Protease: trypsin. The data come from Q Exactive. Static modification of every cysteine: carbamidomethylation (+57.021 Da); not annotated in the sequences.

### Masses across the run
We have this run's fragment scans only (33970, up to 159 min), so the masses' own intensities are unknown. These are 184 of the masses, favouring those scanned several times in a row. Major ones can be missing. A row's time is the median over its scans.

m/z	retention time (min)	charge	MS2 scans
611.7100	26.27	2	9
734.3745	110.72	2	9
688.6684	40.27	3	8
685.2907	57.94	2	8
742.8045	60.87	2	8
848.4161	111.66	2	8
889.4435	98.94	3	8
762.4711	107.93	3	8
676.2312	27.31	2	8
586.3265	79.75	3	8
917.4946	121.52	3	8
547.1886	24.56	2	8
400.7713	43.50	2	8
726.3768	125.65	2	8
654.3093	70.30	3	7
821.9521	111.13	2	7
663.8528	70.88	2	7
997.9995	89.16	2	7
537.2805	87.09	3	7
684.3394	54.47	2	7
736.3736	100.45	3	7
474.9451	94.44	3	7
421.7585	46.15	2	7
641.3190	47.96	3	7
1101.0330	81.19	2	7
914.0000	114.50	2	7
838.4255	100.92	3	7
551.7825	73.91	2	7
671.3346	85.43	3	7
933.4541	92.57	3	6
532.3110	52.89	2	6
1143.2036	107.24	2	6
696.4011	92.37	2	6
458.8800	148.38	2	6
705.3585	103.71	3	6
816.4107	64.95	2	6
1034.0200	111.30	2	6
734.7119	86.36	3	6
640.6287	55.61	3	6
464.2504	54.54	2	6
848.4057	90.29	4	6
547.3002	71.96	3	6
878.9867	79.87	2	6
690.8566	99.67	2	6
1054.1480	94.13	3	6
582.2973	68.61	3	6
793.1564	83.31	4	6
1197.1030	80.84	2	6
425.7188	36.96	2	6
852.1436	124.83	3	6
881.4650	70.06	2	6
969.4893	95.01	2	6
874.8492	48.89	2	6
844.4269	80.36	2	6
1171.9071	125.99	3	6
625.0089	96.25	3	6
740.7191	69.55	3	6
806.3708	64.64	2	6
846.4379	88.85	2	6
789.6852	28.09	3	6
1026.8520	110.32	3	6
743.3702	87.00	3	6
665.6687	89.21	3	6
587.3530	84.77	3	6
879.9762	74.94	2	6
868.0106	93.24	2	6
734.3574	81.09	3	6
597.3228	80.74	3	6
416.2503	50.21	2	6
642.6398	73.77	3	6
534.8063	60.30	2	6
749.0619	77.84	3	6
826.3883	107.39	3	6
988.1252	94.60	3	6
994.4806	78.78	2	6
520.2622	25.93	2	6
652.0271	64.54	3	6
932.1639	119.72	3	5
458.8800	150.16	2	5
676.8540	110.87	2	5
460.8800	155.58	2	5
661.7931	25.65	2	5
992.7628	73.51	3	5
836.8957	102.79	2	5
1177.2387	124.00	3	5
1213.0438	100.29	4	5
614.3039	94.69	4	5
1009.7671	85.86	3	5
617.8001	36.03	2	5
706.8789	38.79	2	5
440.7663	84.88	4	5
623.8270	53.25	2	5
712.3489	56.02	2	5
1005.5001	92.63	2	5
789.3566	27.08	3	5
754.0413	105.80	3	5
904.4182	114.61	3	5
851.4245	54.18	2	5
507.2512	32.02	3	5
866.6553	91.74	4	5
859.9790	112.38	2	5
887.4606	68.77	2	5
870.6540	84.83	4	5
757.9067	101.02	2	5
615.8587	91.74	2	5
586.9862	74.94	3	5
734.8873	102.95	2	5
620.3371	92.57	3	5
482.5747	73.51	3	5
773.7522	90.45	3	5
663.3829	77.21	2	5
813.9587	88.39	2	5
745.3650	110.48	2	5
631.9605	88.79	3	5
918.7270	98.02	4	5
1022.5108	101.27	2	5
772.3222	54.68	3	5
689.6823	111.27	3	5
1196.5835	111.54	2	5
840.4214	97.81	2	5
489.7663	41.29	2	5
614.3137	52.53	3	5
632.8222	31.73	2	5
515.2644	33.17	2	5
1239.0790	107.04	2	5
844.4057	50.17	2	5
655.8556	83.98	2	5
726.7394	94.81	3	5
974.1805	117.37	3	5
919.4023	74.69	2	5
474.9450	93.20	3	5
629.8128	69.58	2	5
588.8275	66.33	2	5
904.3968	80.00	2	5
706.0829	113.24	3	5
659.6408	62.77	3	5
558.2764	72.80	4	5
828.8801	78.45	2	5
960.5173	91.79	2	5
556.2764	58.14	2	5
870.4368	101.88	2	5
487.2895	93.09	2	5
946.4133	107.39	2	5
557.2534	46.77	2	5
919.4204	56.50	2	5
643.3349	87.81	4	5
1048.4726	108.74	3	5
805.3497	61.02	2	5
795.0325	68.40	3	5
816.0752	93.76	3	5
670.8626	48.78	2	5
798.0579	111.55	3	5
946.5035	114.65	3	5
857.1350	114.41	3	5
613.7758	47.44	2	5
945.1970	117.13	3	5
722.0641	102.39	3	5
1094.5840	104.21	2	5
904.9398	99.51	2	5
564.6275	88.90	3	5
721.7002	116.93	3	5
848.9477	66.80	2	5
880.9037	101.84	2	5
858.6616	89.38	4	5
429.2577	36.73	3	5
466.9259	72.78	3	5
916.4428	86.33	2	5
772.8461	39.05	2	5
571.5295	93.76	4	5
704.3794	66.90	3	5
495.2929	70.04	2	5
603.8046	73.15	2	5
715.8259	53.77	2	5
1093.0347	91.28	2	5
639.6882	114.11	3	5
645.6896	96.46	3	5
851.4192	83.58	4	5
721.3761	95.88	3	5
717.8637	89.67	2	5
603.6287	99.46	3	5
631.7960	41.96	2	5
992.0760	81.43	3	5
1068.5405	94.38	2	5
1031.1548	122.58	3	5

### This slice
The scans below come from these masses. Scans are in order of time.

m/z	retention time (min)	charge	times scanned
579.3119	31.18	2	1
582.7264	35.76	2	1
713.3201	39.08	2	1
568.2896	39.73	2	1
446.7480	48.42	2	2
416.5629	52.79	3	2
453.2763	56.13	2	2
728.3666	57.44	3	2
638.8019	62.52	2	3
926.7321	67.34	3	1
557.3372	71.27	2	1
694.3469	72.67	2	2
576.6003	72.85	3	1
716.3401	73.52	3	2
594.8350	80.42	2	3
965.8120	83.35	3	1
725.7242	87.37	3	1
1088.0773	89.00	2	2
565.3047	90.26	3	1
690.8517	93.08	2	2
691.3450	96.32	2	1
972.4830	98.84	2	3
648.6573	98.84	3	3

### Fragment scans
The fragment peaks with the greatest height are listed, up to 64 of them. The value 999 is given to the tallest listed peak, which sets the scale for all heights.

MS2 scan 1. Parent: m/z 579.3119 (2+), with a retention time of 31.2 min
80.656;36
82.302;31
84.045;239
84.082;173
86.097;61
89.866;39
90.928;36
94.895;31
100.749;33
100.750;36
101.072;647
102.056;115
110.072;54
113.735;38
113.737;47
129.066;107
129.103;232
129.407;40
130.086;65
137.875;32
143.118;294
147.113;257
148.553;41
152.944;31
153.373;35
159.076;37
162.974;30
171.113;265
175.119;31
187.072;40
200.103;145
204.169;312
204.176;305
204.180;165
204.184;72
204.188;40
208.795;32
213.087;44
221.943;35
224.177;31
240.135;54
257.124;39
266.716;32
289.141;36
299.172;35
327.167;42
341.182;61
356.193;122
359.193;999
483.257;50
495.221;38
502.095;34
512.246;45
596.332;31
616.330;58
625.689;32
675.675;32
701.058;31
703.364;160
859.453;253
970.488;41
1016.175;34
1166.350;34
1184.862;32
Suggested sequence: VAQGVSGTVPDK [99%]
Explained peaks:
m/z 147.113: y1
m/z 359.193: y3
m/z 616.330: y6
m/z 703.364: y7
m/z 859.453: y9
m/z 171.113: b2
m/z 299.172: b3
m/z 356.193: b4
m/z 129.103: y1-H2O
m/z 130.086: y1-NH3
m/z 341.182: y3-H2O
m/z 970.488: y10-NH3
m/z 143.118: a2
m/z 257.124: int. AQG
m/z 84.045: immonium Q-NH3
m/z 84.082: immonium K-NH3
m/z 101.072: immonium Q

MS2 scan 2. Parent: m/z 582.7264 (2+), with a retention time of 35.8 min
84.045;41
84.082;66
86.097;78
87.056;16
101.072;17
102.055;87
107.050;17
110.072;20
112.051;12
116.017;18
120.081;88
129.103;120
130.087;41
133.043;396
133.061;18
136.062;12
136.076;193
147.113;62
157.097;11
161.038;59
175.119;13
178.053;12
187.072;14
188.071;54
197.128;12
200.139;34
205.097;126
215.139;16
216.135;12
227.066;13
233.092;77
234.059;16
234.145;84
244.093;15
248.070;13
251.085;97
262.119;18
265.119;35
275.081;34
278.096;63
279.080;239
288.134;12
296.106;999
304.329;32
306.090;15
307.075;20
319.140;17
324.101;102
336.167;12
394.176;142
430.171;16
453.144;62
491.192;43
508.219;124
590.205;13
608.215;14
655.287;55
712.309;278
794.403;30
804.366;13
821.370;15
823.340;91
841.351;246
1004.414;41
Suggested sequence: CYEGFNCSK [99%]
Explained peaks:
m/z 147.113: y1
m/z 234.145: y2
m/z 394.176: y3
m/z 508.219: y4
m/z 655.287: y5
m/z 712.309: y6
m/z 841.351: y7
m/z 1004.414: y8
m/z 324.101: b2
m/z 453.144: b3
m/z 129.103: y1-H2O
m/z 130.087: y1-NH3
m/z 216.135: y2-H2O
m/z 491.192: y4-NH3
m/z 319.140: y5-H2O++
m/z 823.340: y7-H2O
m/z 306.090: b2-H2O
m/z 133.043: a1
m/z 296.106: a2
m/z 187.072: int. EG
m/z 205.097: int. GF
m/z 248.070: int. CS
m/z 262.119: int. FN
m/z 275.081: int. NC
m/z 84.045: immonium E-H2O
m/z 84.082: immonium K-NH3
m/z 87.056: immonium N
m/z 102.055: immonium E
m/z 120.081: immonium F
m/z 136.076: immonium Y

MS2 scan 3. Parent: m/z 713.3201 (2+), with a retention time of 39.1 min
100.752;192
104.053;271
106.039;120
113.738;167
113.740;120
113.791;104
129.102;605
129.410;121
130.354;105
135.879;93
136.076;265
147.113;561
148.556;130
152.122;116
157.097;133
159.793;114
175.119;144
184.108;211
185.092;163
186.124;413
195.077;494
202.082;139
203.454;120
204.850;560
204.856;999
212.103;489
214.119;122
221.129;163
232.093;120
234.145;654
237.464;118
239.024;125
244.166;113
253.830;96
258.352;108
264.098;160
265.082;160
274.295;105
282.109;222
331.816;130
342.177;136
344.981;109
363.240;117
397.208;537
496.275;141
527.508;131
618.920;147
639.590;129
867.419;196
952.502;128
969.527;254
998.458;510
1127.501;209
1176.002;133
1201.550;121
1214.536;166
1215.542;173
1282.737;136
Suggested sequence: NPSEMENQVYSK [99%]
Explained peaks:
m/z 147.113: y1
m/z 234.145: y2
m/z 397.208: y3
m/z 496.275: y4
m/z 867.419: y7
m/z 998.458: y8
m/z 1127.501: y9
m/z 1214.536: y10
m/z 212.103: b2
m/z 129.102: y1-H2O
m/z 195.077: b2-NH3
m/z 282.109: b3-NH3
m/z 184.108: a2
m/z 342.177: int. NQV
m/z 104.053: immonium M
m/z 136.076: immonium Y
m/z 1215.542: y10 iso1

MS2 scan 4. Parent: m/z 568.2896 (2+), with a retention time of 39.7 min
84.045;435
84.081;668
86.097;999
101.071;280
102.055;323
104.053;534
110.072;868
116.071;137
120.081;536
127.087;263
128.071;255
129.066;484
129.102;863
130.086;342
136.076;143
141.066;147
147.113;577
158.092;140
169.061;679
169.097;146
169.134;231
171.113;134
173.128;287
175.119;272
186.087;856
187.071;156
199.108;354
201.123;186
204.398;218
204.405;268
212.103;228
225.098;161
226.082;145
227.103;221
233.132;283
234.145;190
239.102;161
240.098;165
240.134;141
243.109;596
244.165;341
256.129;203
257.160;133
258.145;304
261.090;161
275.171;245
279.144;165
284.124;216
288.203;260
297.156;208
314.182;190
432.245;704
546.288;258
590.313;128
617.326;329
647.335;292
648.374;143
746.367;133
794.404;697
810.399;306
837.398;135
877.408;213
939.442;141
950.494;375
Suggested sequence: GQGVFTNPTSK [99%]
Explained peaks:
m/z 147.113: y1
m/z 234.145: y2
m/z 432.245: y4
m/z 546.288: y5
m/z 647.335: y6
m/z 794.404: y7
m/z 950.494: y9
m/z 186.087: b2
m/z 243.109: b3
m/z 129.102: y1-H2O
m/z 130.086: y1-NH3
m/z 169.061: b2-NH3
m/z 225.098: b3-H2O
m/z 226.082: b3-NH3
m/z 158.092: a2
m/z 84.045: immonium Q-NH3
m/z 84.081: immonium K-NH3
m/z 101.071: immonium Q
m/z 120.081: immonium F

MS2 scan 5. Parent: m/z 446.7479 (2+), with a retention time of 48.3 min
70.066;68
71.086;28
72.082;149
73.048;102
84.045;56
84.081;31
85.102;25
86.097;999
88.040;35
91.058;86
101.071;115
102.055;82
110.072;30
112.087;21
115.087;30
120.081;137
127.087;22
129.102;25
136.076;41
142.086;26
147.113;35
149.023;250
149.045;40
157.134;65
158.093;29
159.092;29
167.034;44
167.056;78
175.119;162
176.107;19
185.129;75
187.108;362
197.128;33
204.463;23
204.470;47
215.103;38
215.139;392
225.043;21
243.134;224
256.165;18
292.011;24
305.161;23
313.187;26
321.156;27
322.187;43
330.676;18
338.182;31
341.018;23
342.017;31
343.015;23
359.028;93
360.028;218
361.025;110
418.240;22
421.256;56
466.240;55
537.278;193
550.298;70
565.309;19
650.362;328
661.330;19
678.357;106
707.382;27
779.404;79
Suggested sequence: LELAQYR [95%]
Explained peaks:
m/z 175.119: y1
m/z 338.182: y2
m/z 466.240: y3
m/z 537.278: y4
m/z 650.362: y5
m/z 779.404: y6
m/z 243.134: b2
m/z 158.093: y1-NH3
m/z 321.156: y2-NH3
m/z 215.139: a2
m/z 157.134: int. LA-CO
m/z 185.129: int. LA
m/z 313.187: int. LAQ
m/z 84.045: immonium E-H2O
m/z 86.097: immonium L/I
m/z 101.071: immonium Q
m/z 102.055: immonium E
m/z 112.087: immonium R-NH3
m/z 136.076: immonium Y

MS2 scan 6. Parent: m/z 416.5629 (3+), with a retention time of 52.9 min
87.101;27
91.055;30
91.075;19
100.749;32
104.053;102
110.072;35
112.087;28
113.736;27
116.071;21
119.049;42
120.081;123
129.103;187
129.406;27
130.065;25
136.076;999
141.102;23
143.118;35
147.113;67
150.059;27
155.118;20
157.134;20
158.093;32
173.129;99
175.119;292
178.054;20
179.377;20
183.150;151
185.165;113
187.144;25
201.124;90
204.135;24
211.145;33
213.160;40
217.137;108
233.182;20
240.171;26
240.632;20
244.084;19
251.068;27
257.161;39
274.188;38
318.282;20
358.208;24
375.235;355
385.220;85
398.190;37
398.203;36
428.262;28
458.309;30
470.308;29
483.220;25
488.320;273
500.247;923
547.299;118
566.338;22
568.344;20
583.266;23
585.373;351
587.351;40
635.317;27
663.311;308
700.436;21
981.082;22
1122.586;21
Suggested sequence: RLDDYPLTVR [99%]
Explained peaks:
m/z 175.119: y1
m/z 274.188: y2
m/z 375.235: y3
m/z 488.320: y4
m/z 585.373: y5
m/z 385.220: b3
m/z 500.247: b4
m/z 663.311: b5
m/z 158.093: y1-NH3
m/z 257.161: y2-NH3
m/z 358.208: y3-NH3
m/z 470.308: y4-H2O
m/z 568.344: y5-NH3
m/z 483.220: b4-NH3
m/z 635.317: a5
m/z 173.129: int. TV-CO
m/z 183.150: int. PL-CO
m/z 201.124: int. TV
m/z 211.145: int. PL
m/z 112.087: immonium R-NH3
m/z 136.076: immonium Y

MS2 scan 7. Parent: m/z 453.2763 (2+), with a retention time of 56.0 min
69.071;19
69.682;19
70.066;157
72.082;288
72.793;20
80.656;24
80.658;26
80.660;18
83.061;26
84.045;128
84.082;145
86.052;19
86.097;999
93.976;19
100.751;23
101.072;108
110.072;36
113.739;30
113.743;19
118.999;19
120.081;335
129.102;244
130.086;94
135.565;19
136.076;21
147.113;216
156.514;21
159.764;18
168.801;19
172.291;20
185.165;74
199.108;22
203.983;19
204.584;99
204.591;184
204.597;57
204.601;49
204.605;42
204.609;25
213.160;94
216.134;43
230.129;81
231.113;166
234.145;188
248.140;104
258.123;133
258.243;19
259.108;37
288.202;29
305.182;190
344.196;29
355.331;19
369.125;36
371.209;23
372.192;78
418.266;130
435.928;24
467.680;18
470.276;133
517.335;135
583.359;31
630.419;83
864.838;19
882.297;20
Suggested sequence: QFIVIASK [99%]
Explained peaks:
m/z 147.113: y1
m/z 234.145: y2
m/z 305.182: y3
m/z 418.266: y4
m/z 517.335: y5
m/z 630.419: y6
m/z 129.102: y1-H2O
m/z 130.086: y1-NH3
m/z 216.134: y2-H2O
m/z 258.123: b2-H2O
m/z 259.108: b2-NH3
m/z 371.209: b3-H2O
m/z 372.192: b3-NH3
m/z 470.276: b4-H2O
m/z 583.359: b5-H2O
m/z 101.072: a1
m/z 248.140: a2
m/z 185.165: int. IV-CO
m/z 213.160: int. IV
m/z 72.082: immonium V
m/z 84.045: immonium Q-NH3
m/z 84.082: immonium K-NH3
m/z 86.097: immonium L/I
m/z 120.081: immonium F

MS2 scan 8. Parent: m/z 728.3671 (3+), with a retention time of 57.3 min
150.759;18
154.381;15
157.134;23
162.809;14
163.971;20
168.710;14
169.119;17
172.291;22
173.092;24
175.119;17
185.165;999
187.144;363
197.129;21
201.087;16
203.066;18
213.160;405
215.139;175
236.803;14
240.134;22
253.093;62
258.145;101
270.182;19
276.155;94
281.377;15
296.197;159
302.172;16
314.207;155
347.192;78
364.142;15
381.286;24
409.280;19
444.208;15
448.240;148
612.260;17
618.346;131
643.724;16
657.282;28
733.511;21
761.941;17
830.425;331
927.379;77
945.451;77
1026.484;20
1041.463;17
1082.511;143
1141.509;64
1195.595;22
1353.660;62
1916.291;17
Suggested sequence: VITLSDSNGTIHDPDGITAEK [99%]
Explained peaks:
m/z 276.155: y2
m/z 347.192: y3
m/z 448.240: y4
m/z 618.346: y6
m/z 945.451: y9
m/z 1082.511: y10
m/z 1195.595: y11
m/z 213.160: b2
m/z 314.207: b3
m/z 830.425: b8
m/z 1353.660: b13
m/z 258.145: y2-H2O
m/z 296.197: b3-H2O
m/z 409.280: b4-H2O
m/z 185.165: a2
m/z 173.092: int. TA
m/z 187.144: int. IT-CO
m/z 197.129: int. IT-H2O
m/z 201.087: int. AE
m/z 203.066: int. SD
m/z 215.139: int. IT
m/z 253.093: int. HD
m/z 302.172: int. TLS

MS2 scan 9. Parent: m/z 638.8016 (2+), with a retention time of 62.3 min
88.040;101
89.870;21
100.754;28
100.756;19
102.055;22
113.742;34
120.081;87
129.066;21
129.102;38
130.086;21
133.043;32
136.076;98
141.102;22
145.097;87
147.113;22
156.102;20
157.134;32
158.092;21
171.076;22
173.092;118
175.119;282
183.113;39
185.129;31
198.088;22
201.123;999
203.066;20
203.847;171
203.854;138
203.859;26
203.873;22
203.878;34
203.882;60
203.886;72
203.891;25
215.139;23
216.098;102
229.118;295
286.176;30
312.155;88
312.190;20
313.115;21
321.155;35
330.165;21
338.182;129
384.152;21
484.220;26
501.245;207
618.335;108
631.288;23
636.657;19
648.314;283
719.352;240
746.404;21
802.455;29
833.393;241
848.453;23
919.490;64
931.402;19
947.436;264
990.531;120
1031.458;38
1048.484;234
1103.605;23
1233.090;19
Suggested sequence: DLTNNAFYYR [99%]
Explained peaks:
m/z 175.119: y1
m/z 338.182: y2
m/z 501.245: y3
m/z 648.314: y4
m/z 719.352: y5
m/z 833.393: y6
m/z 947.436: y7
m/z 1048.484: y8
m/z 229.118: b2
m/z 330.165: b3
m/z 158.092: y1-NH3
m/z 321.155: y2-NH3
m/z 484.220: y3-NH3
m/z 631.288: y4-NH3
m/z 1031.458: y8-NH3
m/z 312.155: b3-H2O
m/z 88.040: a1
m/z 201.123: a2
m/z 198.088: int. TN-H2O
m/z 215.139: int. LT
m/z 216.098: int. TN
m/z 120.081: immonium F
m/z 136.076: immonium Y

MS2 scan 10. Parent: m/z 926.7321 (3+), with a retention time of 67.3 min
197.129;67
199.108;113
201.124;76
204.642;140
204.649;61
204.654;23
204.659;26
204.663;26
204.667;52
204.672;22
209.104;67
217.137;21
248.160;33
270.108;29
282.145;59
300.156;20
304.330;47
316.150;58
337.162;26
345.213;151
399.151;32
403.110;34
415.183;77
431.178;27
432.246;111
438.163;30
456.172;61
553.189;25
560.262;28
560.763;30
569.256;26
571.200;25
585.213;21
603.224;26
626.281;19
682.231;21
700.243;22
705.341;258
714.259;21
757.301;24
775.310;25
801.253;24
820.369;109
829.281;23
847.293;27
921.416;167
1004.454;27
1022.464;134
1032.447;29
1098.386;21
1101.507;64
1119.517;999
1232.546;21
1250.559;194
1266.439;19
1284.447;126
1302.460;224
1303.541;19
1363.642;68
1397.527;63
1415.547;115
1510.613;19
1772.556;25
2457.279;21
Suggested sequence: SIDDGDEDGPDGELLMPTTDGSESPTK [99%]
Explained peaks:
m/z 248.160: y2
m/z 345.213: y3
m/z 432.246: y4
m/z 705.341: y7
m/z 820.369: y8
m/z 921.416: y9
m/z 1022.464: y10
m/z 1119.517: y11
m/z 560.262: y11++
m/z 1250.559: y12
m/z 1363.642: y13
m/z 201.124: b2
m/z 316.150: b3
m/z 431.178: b4
m/z 603.224: b6
m/z 847.293: b8
m/z 1302.460: b13
m/z 1415.547: b14
m/z 1004.454: y10-H2O
m/z 1101.507: y11-H2O
m/z 1232.546: y12-H2O
m/z 585.213: b6-H2O
m/z 714.259: b7-H2O
m/z 829.281: b8-H2O
m/z 1098.386: b11-H2O
m/z 1284.447: b13-H2O
m/z 1397.527: b14-H2O
m/z 1510.613: b15-H2O
m/z 199.108: int. PT
m/z 270.108: int. DGP
m/z 282.145: int. GEL-H2O
m/z 300.156: int. GEL
m/z 399.151: int. EDGP
m/z 403.110: int. DDGD
m/z 415.183: int. DGEL
m/z 560.763: y11++ iso1

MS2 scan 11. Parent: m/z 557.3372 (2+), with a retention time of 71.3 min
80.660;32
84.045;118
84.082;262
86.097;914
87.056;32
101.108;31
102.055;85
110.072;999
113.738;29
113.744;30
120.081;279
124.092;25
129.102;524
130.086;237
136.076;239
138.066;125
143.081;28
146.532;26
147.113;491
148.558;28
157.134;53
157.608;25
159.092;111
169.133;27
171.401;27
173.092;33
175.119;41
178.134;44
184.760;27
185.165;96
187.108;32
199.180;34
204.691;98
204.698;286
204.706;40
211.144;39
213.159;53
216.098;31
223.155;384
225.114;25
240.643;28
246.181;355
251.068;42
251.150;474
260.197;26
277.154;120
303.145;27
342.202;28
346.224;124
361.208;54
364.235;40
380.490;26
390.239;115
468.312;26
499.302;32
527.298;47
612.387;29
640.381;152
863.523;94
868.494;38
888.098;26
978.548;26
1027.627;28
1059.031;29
Suggested sequence: HLLYLIDVK [99%]
Explained peaks:
m/z 147.113: y1
m/z 246.181: y2
m/z 361.208: y3
m/z 863.523: y7
m/z 251.150: b2
m/z 364.235: b3
m/z 527.298: b4
m/z 640.381: b5
m/z 868.494: b7
m/z 129.102: y1-H2O
m/z 130.086: y1-NH3
m/z 346.224: b3-H2O
m/z 223.155: a2
m/z 499.302: a4
m/z 612.387: a5
m/z 277.154: int. LY
m/z 342.202: int. LID
m/z 390.239: int. LLY
m/z 84.082: immonium K-NH3
m/z 86.097: immonium L/I
m/z 101.108: immonium K
m/z 110.072: immonium H
m/z 136.076: immonium Y

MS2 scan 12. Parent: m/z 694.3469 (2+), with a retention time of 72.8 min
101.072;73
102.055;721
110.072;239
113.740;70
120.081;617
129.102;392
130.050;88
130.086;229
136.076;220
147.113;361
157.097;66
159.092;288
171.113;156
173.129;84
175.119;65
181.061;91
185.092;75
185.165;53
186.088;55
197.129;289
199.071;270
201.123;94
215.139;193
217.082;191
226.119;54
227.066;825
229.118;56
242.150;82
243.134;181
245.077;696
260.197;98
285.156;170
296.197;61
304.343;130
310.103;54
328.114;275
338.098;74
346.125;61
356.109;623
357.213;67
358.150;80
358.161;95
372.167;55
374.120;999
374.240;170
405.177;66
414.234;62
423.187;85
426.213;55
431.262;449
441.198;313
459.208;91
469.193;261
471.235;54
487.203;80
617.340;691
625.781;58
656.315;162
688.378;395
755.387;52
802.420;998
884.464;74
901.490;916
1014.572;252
Suggested sequence: EDEIVNAWGNLK [99%]
Explained peaks:
m/z 147.113: y1
m/z 260.197: y2
m/z 374.240: y3
m/z 431.262: y4
m/z 617.340: y5
m/z 688.378: y6
m/z 802.420: y7
m/z 901.490: y8
m/z 1014.572: y9
m/z 245.077: b2
m/z 374.120: b3
m/z 487.203: b4
m/z 129.102: y1-H2O
m/z 130.086: y1-NH3
m/z 357.213: y3-NH3
m/z 414.234: y4-NH3
m/z 884.464: y8-NH3
m/z 227.066: b2-H2O
m/z 356.109: b3-H2O
m/z 469.193: b4-H2O
m/z 102.055: a1
m/z 217.082: a2
m/z 346.125: a3
m/z 459.208: a4
m/z 186.088: int. NA
m/z 215.139: int. EI-CO
m/z 243.134: int. EI
m/z 285.156: int. VNA
m/z 358.150: int. WGN
m/z 358.161: int. DEI
m/z 372.167: int. NAW
m/z 471.235: int. VNAW
m/z 159.092: immonium W

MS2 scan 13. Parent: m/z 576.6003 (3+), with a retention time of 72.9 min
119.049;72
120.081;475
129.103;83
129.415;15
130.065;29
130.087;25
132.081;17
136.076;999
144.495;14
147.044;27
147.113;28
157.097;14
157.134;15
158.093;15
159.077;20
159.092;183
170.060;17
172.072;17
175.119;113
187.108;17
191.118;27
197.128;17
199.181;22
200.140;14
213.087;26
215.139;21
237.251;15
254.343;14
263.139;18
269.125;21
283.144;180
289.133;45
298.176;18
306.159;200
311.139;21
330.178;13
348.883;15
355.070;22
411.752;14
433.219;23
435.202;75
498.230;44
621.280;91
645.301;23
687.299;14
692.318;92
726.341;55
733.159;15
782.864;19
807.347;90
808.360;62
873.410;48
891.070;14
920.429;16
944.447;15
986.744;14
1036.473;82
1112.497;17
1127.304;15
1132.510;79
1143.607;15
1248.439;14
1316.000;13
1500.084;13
Suggested sequence: YFERPDIDAWEMR [99%]
Explained peaks:
m/z 175.119: y1
m/z 306.159: y2
m/z 435.202: y3
m/z 621.280: y4
m/z 692.318: y5
m/z 807.347: y6
m/z 920.429: y7
m/z 1132.510: y9
m/z 782.864: y12++
m/z 311.139: b2
m/z 808.360: b6
m/z 1036.473: b8
m/z 158.093: y1-NH3
m/z 289.133: y2-NH3
m/z 283.144: a2
m/z 213.087: int. PD
m/z 433.219: int. FER
m/z 498.230: int. ERPD
m/z 120.081: immonium F
m/z 136.076: immonium Y
m/z 159.092: immonium W

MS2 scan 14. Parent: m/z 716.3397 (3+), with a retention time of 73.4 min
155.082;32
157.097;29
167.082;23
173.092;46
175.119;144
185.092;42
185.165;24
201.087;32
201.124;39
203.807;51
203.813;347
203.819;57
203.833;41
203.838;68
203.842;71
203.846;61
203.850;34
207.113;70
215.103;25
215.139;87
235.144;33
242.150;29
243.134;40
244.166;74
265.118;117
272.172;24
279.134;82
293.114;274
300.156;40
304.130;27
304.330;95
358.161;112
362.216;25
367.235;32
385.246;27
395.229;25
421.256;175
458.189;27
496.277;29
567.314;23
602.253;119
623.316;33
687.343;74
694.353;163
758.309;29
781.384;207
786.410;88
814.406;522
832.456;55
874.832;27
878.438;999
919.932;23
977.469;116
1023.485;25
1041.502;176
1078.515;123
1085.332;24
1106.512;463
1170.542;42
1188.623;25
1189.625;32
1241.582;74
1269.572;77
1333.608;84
Suggested sequence: DRDSQLVYEYPSASDVFR [99%]
Explained peaks:
m/z 175.119: y1
m/z 421.256: y3
m/z 623.316: y5
m/z 694.353: y6
m/z 781.384: y7
m/z 878.438: y8
m/z 1041.502: y9
m/z 1170.542: y10
m/z 1333.608: y11
m/z 602.253: b5
m/z 814.406: b7
m/z 977.469: b8
m/z 1106.512: b9
m/z 1269.572: b10
m/z 1023.485: y9-H2O
m/z 293.114: b5-NH3++
m/z 786.410: a7
m/z 1078.515: a9
m/z 1241.582: a10
m/z 157.097: int. PS-CO
m/z 167.082: int. PS-H2O
m/z 185.092: int. PS
m/z 215.103: int. DV
m/z 242.150: int. QL
m/z 458.189: int. PSASD

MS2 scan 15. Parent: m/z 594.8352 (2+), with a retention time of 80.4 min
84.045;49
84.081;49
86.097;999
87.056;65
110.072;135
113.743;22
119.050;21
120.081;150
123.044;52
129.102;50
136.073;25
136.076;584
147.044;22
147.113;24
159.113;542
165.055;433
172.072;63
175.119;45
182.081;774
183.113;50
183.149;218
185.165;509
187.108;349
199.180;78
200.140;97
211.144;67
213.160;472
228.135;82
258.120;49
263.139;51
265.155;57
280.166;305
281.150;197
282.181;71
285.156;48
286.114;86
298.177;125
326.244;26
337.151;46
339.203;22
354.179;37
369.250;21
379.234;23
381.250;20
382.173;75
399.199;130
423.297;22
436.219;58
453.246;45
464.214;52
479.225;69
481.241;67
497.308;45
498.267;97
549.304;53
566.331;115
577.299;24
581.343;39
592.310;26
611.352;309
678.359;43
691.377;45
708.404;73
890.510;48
Suggested sequence: LVINGNPISVY [99%]
Explained peaks:
m/z 182.081: y1
m/z 281.150: y2
m/z 213.160: b2
m/z 326.244: b3
m/z 497.308: b5
m/z 611.352: b6
m/z 708.404: b7
m/z 263.139: y2-H2O
m/z 691.377: b7-NH3
m/z 890.510: b9-H2O
m/z 185.165: a2
m/z 159.113: int. SV-CO
m/z 172.072: int. NG
m/z 183.149: int. PI-CO
m/z 187.108: int. SV
m/z 200.140: int. IN-CO
m/z 211.144: int. PI
m/z 228.135: int. IN
m/z 280.166: int. PIS-H2O
m/z 285.156: int. ING
m/z 286.114: int. NGN
m/z 298.177: int. PIS
m/z 399.199: int. INGN
m/z 86.097: immonium L/I
m/z 87.056: immonium N
m/z 136.076: immonium Y

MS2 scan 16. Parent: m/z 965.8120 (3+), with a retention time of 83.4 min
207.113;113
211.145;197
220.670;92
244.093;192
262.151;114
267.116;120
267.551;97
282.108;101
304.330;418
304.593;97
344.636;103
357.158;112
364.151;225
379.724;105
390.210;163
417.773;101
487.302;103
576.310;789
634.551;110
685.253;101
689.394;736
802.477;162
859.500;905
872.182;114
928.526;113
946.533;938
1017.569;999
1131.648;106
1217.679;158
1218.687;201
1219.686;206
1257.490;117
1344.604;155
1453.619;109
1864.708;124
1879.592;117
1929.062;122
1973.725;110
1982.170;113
Suggested sequence: TTQDQIDLHEYNGYSIASGLISVQSR [90%]
Explained peaks:
m/z 262.151: y2
m/z 390.210: y3
m/z 576.310: y5
m/z 689.394: y6
m/z 802.477: y7
m/z 859.500: y8
m/z 946.533: y9
m/z 1017.569: y10
m/z 1217.679: y12
m/z 1344.604: b11
m/z 928.526: y9-H2O
m/z 244.093: int. QD
m/z 1218.687: y12 iso1
m/z 1219.686: y12 iso2

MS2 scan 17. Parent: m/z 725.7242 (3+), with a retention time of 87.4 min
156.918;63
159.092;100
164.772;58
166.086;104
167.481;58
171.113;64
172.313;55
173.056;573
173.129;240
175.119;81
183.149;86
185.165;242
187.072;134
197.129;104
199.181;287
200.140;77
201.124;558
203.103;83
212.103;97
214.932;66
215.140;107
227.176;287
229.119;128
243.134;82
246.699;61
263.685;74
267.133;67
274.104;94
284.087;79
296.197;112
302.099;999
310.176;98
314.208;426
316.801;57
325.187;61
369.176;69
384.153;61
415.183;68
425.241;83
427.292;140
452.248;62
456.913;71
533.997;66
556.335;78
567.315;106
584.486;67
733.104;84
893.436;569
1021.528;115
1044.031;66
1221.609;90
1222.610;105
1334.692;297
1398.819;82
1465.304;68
Suggested sequence: DGEISLLILEAKPNDSGLYK [90%]
Explained peaks:
m/z 310.176: y2
m/z 567.315: y5
m/z 893.436: y8
m/z 1021.528: y9
m/z 1221.609: y11
m/z 1334.692: y12
m/z 173.056: b2
m/z 302.099: b3
m/z 415.183: b4
m/z 284.087: b3-H2O
m/z 274.104: a3
m/z 296.197: int. ISL-H2O
m/z 314.208: int. ISL
m/z 427.292: int. ISLL
m/z 1222.610: y11 iso1

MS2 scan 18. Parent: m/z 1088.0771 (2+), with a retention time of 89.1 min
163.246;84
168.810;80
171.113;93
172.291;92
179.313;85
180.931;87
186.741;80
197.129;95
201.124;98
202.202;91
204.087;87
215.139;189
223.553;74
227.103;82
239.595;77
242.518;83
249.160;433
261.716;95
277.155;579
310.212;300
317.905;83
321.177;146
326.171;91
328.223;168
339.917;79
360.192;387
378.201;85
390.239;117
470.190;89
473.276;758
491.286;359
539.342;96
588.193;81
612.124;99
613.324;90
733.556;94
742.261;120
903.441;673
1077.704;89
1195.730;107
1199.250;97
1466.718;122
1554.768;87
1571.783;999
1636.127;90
Suggested sequence: IYITLPEVETLPEENISSK [90%]
Explained peaks:
m/z 321.177: y3
m/z 903.441: y8
m/z 1571.783: y14
m/z 277.155: b2
m/z 390.239: b3
m/z 491.286: b4
m/z 1554.768: y14-NH3
m/z 473.276: b4-H2O
m/z 249.160: a2
m/z 197.129: int. IT-H2O
m/z 201.124: int. IS
m/z 215.139: int. IT
m/z 227.103: int. PE
m/z 310.212: int. ITL-H2O
m/z 326.171: int. PEV
m/z 328.223: int. ITL
m/z 360.192: int. YIT-H2O
m/z 378.201: int. YIT
m/z 470.190: int. PEEN

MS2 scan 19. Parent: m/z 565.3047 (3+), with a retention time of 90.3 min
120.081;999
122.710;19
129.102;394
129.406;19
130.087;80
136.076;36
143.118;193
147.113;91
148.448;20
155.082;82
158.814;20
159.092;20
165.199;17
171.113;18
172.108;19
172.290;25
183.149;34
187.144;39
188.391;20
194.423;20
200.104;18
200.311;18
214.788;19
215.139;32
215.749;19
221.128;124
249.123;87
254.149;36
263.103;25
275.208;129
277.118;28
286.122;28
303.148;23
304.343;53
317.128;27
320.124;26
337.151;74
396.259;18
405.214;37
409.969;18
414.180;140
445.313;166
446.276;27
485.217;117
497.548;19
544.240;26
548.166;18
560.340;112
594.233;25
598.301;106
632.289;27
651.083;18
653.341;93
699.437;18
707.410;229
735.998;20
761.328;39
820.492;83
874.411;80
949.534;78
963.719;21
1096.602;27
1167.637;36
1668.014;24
Suggested sequence: LPGMQAFEIFDGIKK [99%]
Explained peaks:
m/z 147.113: y1
m/z 275.208: y2
m/z 445.313: y4
m/z 560.340: y5
m/z 707.410: y6
m/z 820.492: y7
m/z 949.534: y8
m/z 1096.602: y9
m/z 1167.637: y10
m/z 598.301: b6
m/z 874.411: b8
m/z 129.102: y1-H2O
m/z 130.087: y1-NH3
m/z 183.149: a2
m/z 143.118: int. GI-CO
m/z 155.082: int. PG
m/z 171.113: int. GI
m/z 172.108: int. QA-CO
m/z 200.104: int. QA
m/z 249.123: int. FE-CO
m/z 263.103: int. FD
m/z 277.118: int. FE
m/z 286.122: int. PGM
m/z 317.128: int. GMQ
m/z 320.124: int. FDG
m/z 414.180: int. PGMQ
m/z 485.217: int. PGMQA
m/z 632.289: int. PGMQAF
m/z 120.081: immonium F

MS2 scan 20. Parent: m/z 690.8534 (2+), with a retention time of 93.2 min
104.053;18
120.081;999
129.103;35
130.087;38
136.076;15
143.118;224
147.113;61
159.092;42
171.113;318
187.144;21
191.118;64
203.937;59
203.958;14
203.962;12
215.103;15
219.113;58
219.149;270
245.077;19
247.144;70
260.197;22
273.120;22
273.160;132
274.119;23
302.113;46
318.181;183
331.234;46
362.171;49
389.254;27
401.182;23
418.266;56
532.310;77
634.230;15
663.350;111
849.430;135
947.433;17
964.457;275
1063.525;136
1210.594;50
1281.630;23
Suggested sequence: VAFVDWMNSALK [99%]
Explained peaks:
m/z 147.113: y1
m/z 260.197: y2
m/z 331.234: y3
m/z 418.266: y4
m/z 532.310: y5
m/z 663.350: y6
m/z 849.430: y7
m/z 964.457: y8
m/z 1063.525: y9
m/z 1210.594: y10
m/z 1281.630: y11
m/z 171.113: b2
m/z 318.181: b3
m/z 129.103: y1-H2O
m/z 130.087: y1-NH3
m/z 947.433: y8-NH3
m/z 143.118: a2
m/z 191.118: int. AF-CO
m/z 215.103: int. VD
m/z 219.113: int. AF
m/z 219.149: int. FV-CO
m/z 247.144: int. FV
m/z 273.120: int. NSA
m/z 274.119: int. DW-CO
m/z 302.113: int. DW
m/z 362.171: int. FVD
m/z 401.182: int. VDW
m/z 104.053: immonium M
m/z 120.081: immonium F
m/z 159.092: immonium W

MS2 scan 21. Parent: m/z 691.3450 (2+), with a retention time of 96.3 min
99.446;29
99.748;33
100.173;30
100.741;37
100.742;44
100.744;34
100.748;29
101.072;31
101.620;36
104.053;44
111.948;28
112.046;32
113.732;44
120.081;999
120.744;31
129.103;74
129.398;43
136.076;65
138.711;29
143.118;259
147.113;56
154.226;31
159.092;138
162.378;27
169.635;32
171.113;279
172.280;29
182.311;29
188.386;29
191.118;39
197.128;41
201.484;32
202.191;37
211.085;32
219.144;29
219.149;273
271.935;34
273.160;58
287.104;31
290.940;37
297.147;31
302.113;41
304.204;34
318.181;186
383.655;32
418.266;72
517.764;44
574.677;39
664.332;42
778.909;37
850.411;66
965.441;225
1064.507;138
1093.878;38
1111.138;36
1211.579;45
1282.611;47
Relative to scan 20, this peptide measures about 0.98 Da heavier. The peaks in common include that scan's b2, b3, y1 and y4. Shifted by that mass: scan 20's y6 to 664.332, y7 to 850.411, y8 to 965.441, y9 to 1064.507, y10 to 1211.579.
Suggested sequence: VAFVDWMN[Deamidated]SALK [98%]
Explained peaks:
m/z 147.113: y1
m/z 418.266: y4
m/z 664.332: y6
m/z 850.411: y7
m/z 965.441: y8
m/z 1064.507: y9
m/z 1211.579: y10
m/z 1282.611: y11
m/z 171.113: b2
m/z 318.181: b3
m/z 129.103: y1-H2O
m/z 143.118: a2
m/z 302.113: int. DW
m/z 104.053: immonium M
m/z 120.081: immonium F
m/z 159.092: immonium W

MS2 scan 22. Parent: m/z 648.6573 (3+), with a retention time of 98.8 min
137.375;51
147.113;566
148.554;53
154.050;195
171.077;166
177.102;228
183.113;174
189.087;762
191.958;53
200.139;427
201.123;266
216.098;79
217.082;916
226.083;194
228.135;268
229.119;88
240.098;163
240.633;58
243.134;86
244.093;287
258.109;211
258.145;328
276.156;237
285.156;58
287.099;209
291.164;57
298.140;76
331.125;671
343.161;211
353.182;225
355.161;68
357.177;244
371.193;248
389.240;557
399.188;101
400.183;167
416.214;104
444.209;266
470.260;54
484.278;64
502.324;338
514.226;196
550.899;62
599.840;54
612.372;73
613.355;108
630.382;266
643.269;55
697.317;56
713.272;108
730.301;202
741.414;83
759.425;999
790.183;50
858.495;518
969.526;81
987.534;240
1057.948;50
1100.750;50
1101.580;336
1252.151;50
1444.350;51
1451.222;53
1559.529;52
Suggested sequence: SENLGNDLNEVEQLLEK [99%]
Explained peaks:
m/z 147.113: y1
m/z 276.156: y2
m/z 389.240: y3
m/z 502.324: y4
m/z 630.382: y5
m/z 759.425: y6
m/z 858.495: y7
m/z 987.534: y8
m/z 1101.580: y9
m/z 217.082: b2
m/z 331.125: b3
m/z 444.209: b4
m/z 730.301: b7
m/z 258.145: y2-H2O
m/z 612.372: y5-H2O
m/z 613.355: y5-NH3
m/z 741.414: y6-H2O
m/z 969.526: y8-H2O
m/z 713.272: b7-NH3
m/z 189.087: a2
m/z 416.214: a4
m/z 200.139: int. NL-CO
m/z 201.123: int. DL-CO
m/z 216.098: int. EN-CO
m/z 226.083: int. EN-H2O
m/z 228.135: int. NL
m/z 229.119: int. DL
m/z 240.098: int. EQ-H2O
m/z 243.134: int. LE
m/z 244.093: int. EN
m/z 258.109: int. EQ
m/z 285.156: int. NLG
m/z 287.099: int. GND
m/z 343.161: int. NDL
m/z 353.182: int. EQL-H2O
m/z 357.177: int. ENL
m/z 371.193: int. EQL
m/z 400.183: int. LGND
m/z 470.260: int. VEQL
m/z 484.278: int. EQLL

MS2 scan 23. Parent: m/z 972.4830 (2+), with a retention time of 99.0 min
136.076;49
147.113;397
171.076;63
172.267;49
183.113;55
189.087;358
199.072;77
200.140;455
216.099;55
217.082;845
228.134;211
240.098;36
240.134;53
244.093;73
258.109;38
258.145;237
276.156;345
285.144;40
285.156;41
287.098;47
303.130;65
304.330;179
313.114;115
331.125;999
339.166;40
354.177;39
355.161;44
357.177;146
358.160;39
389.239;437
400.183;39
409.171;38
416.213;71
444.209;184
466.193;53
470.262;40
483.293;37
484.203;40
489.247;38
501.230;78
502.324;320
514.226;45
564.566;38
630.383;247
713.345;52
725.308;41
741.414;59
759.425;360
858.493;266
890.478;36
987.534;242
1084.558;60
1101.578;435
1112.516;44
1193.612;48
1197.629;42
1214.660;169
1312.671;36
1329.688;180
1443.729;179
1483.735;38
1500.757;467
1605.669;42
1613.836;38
Same neutral mass as scan 22, in a different charge state and at about the same time. The peaks in common include scan 22's y2, y3, y4, y5, y6, y7, y8 and y9.
Suggested sequence: SENLGNDLNEVEQLLEK [99%]
Explained peaks:
m/z 147.113: y1
m/z 276.156: y2
m/z 389.239: y3
m/z 502.324: y4
m/z 630.383: y5
m/z 759.425: y6
m/z 858.493: y7
m/z 987.534: y8
m/z 1101.578: y9
m/z 1214.660: y10
m/z 1329.688: y11
m/z 1443.729: y12
m/z 1500.757: y13
m/z 1613.836: y14
m/z 217.082: b2
m/z 331.125: b3
m/z 444.209: b4
m/z 501.230: b5
m/z 258.145: y2-H2O
m/z 741.414: y6-H2O
m/z 1084.558: y9-NH3
m/z 1197.629: y10-NH3
m/z 1312.671: y11-NH3
m/z 1483.735: y13-NH3
m/z 199.072: b2-H2O
m/z 313.114: b3-H2O
m/z 484.203: b5-NH3
m/z 189.087: a2
m/z 303.130: a3
m/z 416.213: a4
m/z 200.140: int. NL-CO
m/z 216.099: int. EN-CO
m/z 228.134: int. NL
m/z 240.098: int. EQ-H2O
m/z 244.093: int. EN
m/z 258.109: int. EQ
m/z 285.156: int. NLG
m/z 287.098: int. GND
m/z 339.166: int. ENL-H2O
m/z 357.177: int. ENL
m/z 358.160: int. EVE
m/z 400.183: int. LGND
m/z 470.262: int. VEQL

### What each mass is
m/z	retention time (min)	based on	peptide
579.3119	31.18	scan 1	VAQGVSGTVPDK
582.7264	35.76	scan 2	CYEGFNCSK
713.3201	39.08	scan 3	NPSEMENQVYSK
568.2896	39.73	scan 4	GQGVFTNPTSK
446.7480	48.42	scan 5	LELAQYR
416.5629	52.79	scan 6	RLDDYPLTVR
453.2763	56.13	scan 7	QFIVIASK
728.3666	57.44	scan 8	VITLSDSNGTIHDPDGITAEK
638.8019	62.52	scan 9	DLTNNAFYYR
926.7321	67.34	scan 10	SIDDGDEDGPDGELLMPTTDGSESPTK
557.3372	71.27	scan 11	HLLYLIDVK
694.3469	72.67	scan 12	EDEIVNAWGNLK
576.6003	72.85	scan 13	YFERPDIDAWEMR
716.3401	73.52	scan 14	DRDSQLVYEYPSASDVFR
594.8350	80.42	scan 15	LVINGNPISVY
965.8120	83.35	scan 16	TTQDQIDLHEYNGYSIASGLISVQSR
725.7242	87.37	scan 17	DGEISLLILEAKPNDSGLYK
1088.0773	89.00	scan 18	IYITLPEVETLPEENISSK
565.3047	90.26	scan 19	LPGMQAFEIFDGIKK
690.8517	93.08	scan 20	VAFVDWMNSALK
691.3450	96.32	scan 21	VAFVDWMN[Deamidated]SALK
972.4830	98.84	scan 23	SENLGNDLNEVEQLLEK
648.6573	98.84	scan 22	SENLGNDLNEVEQLLEK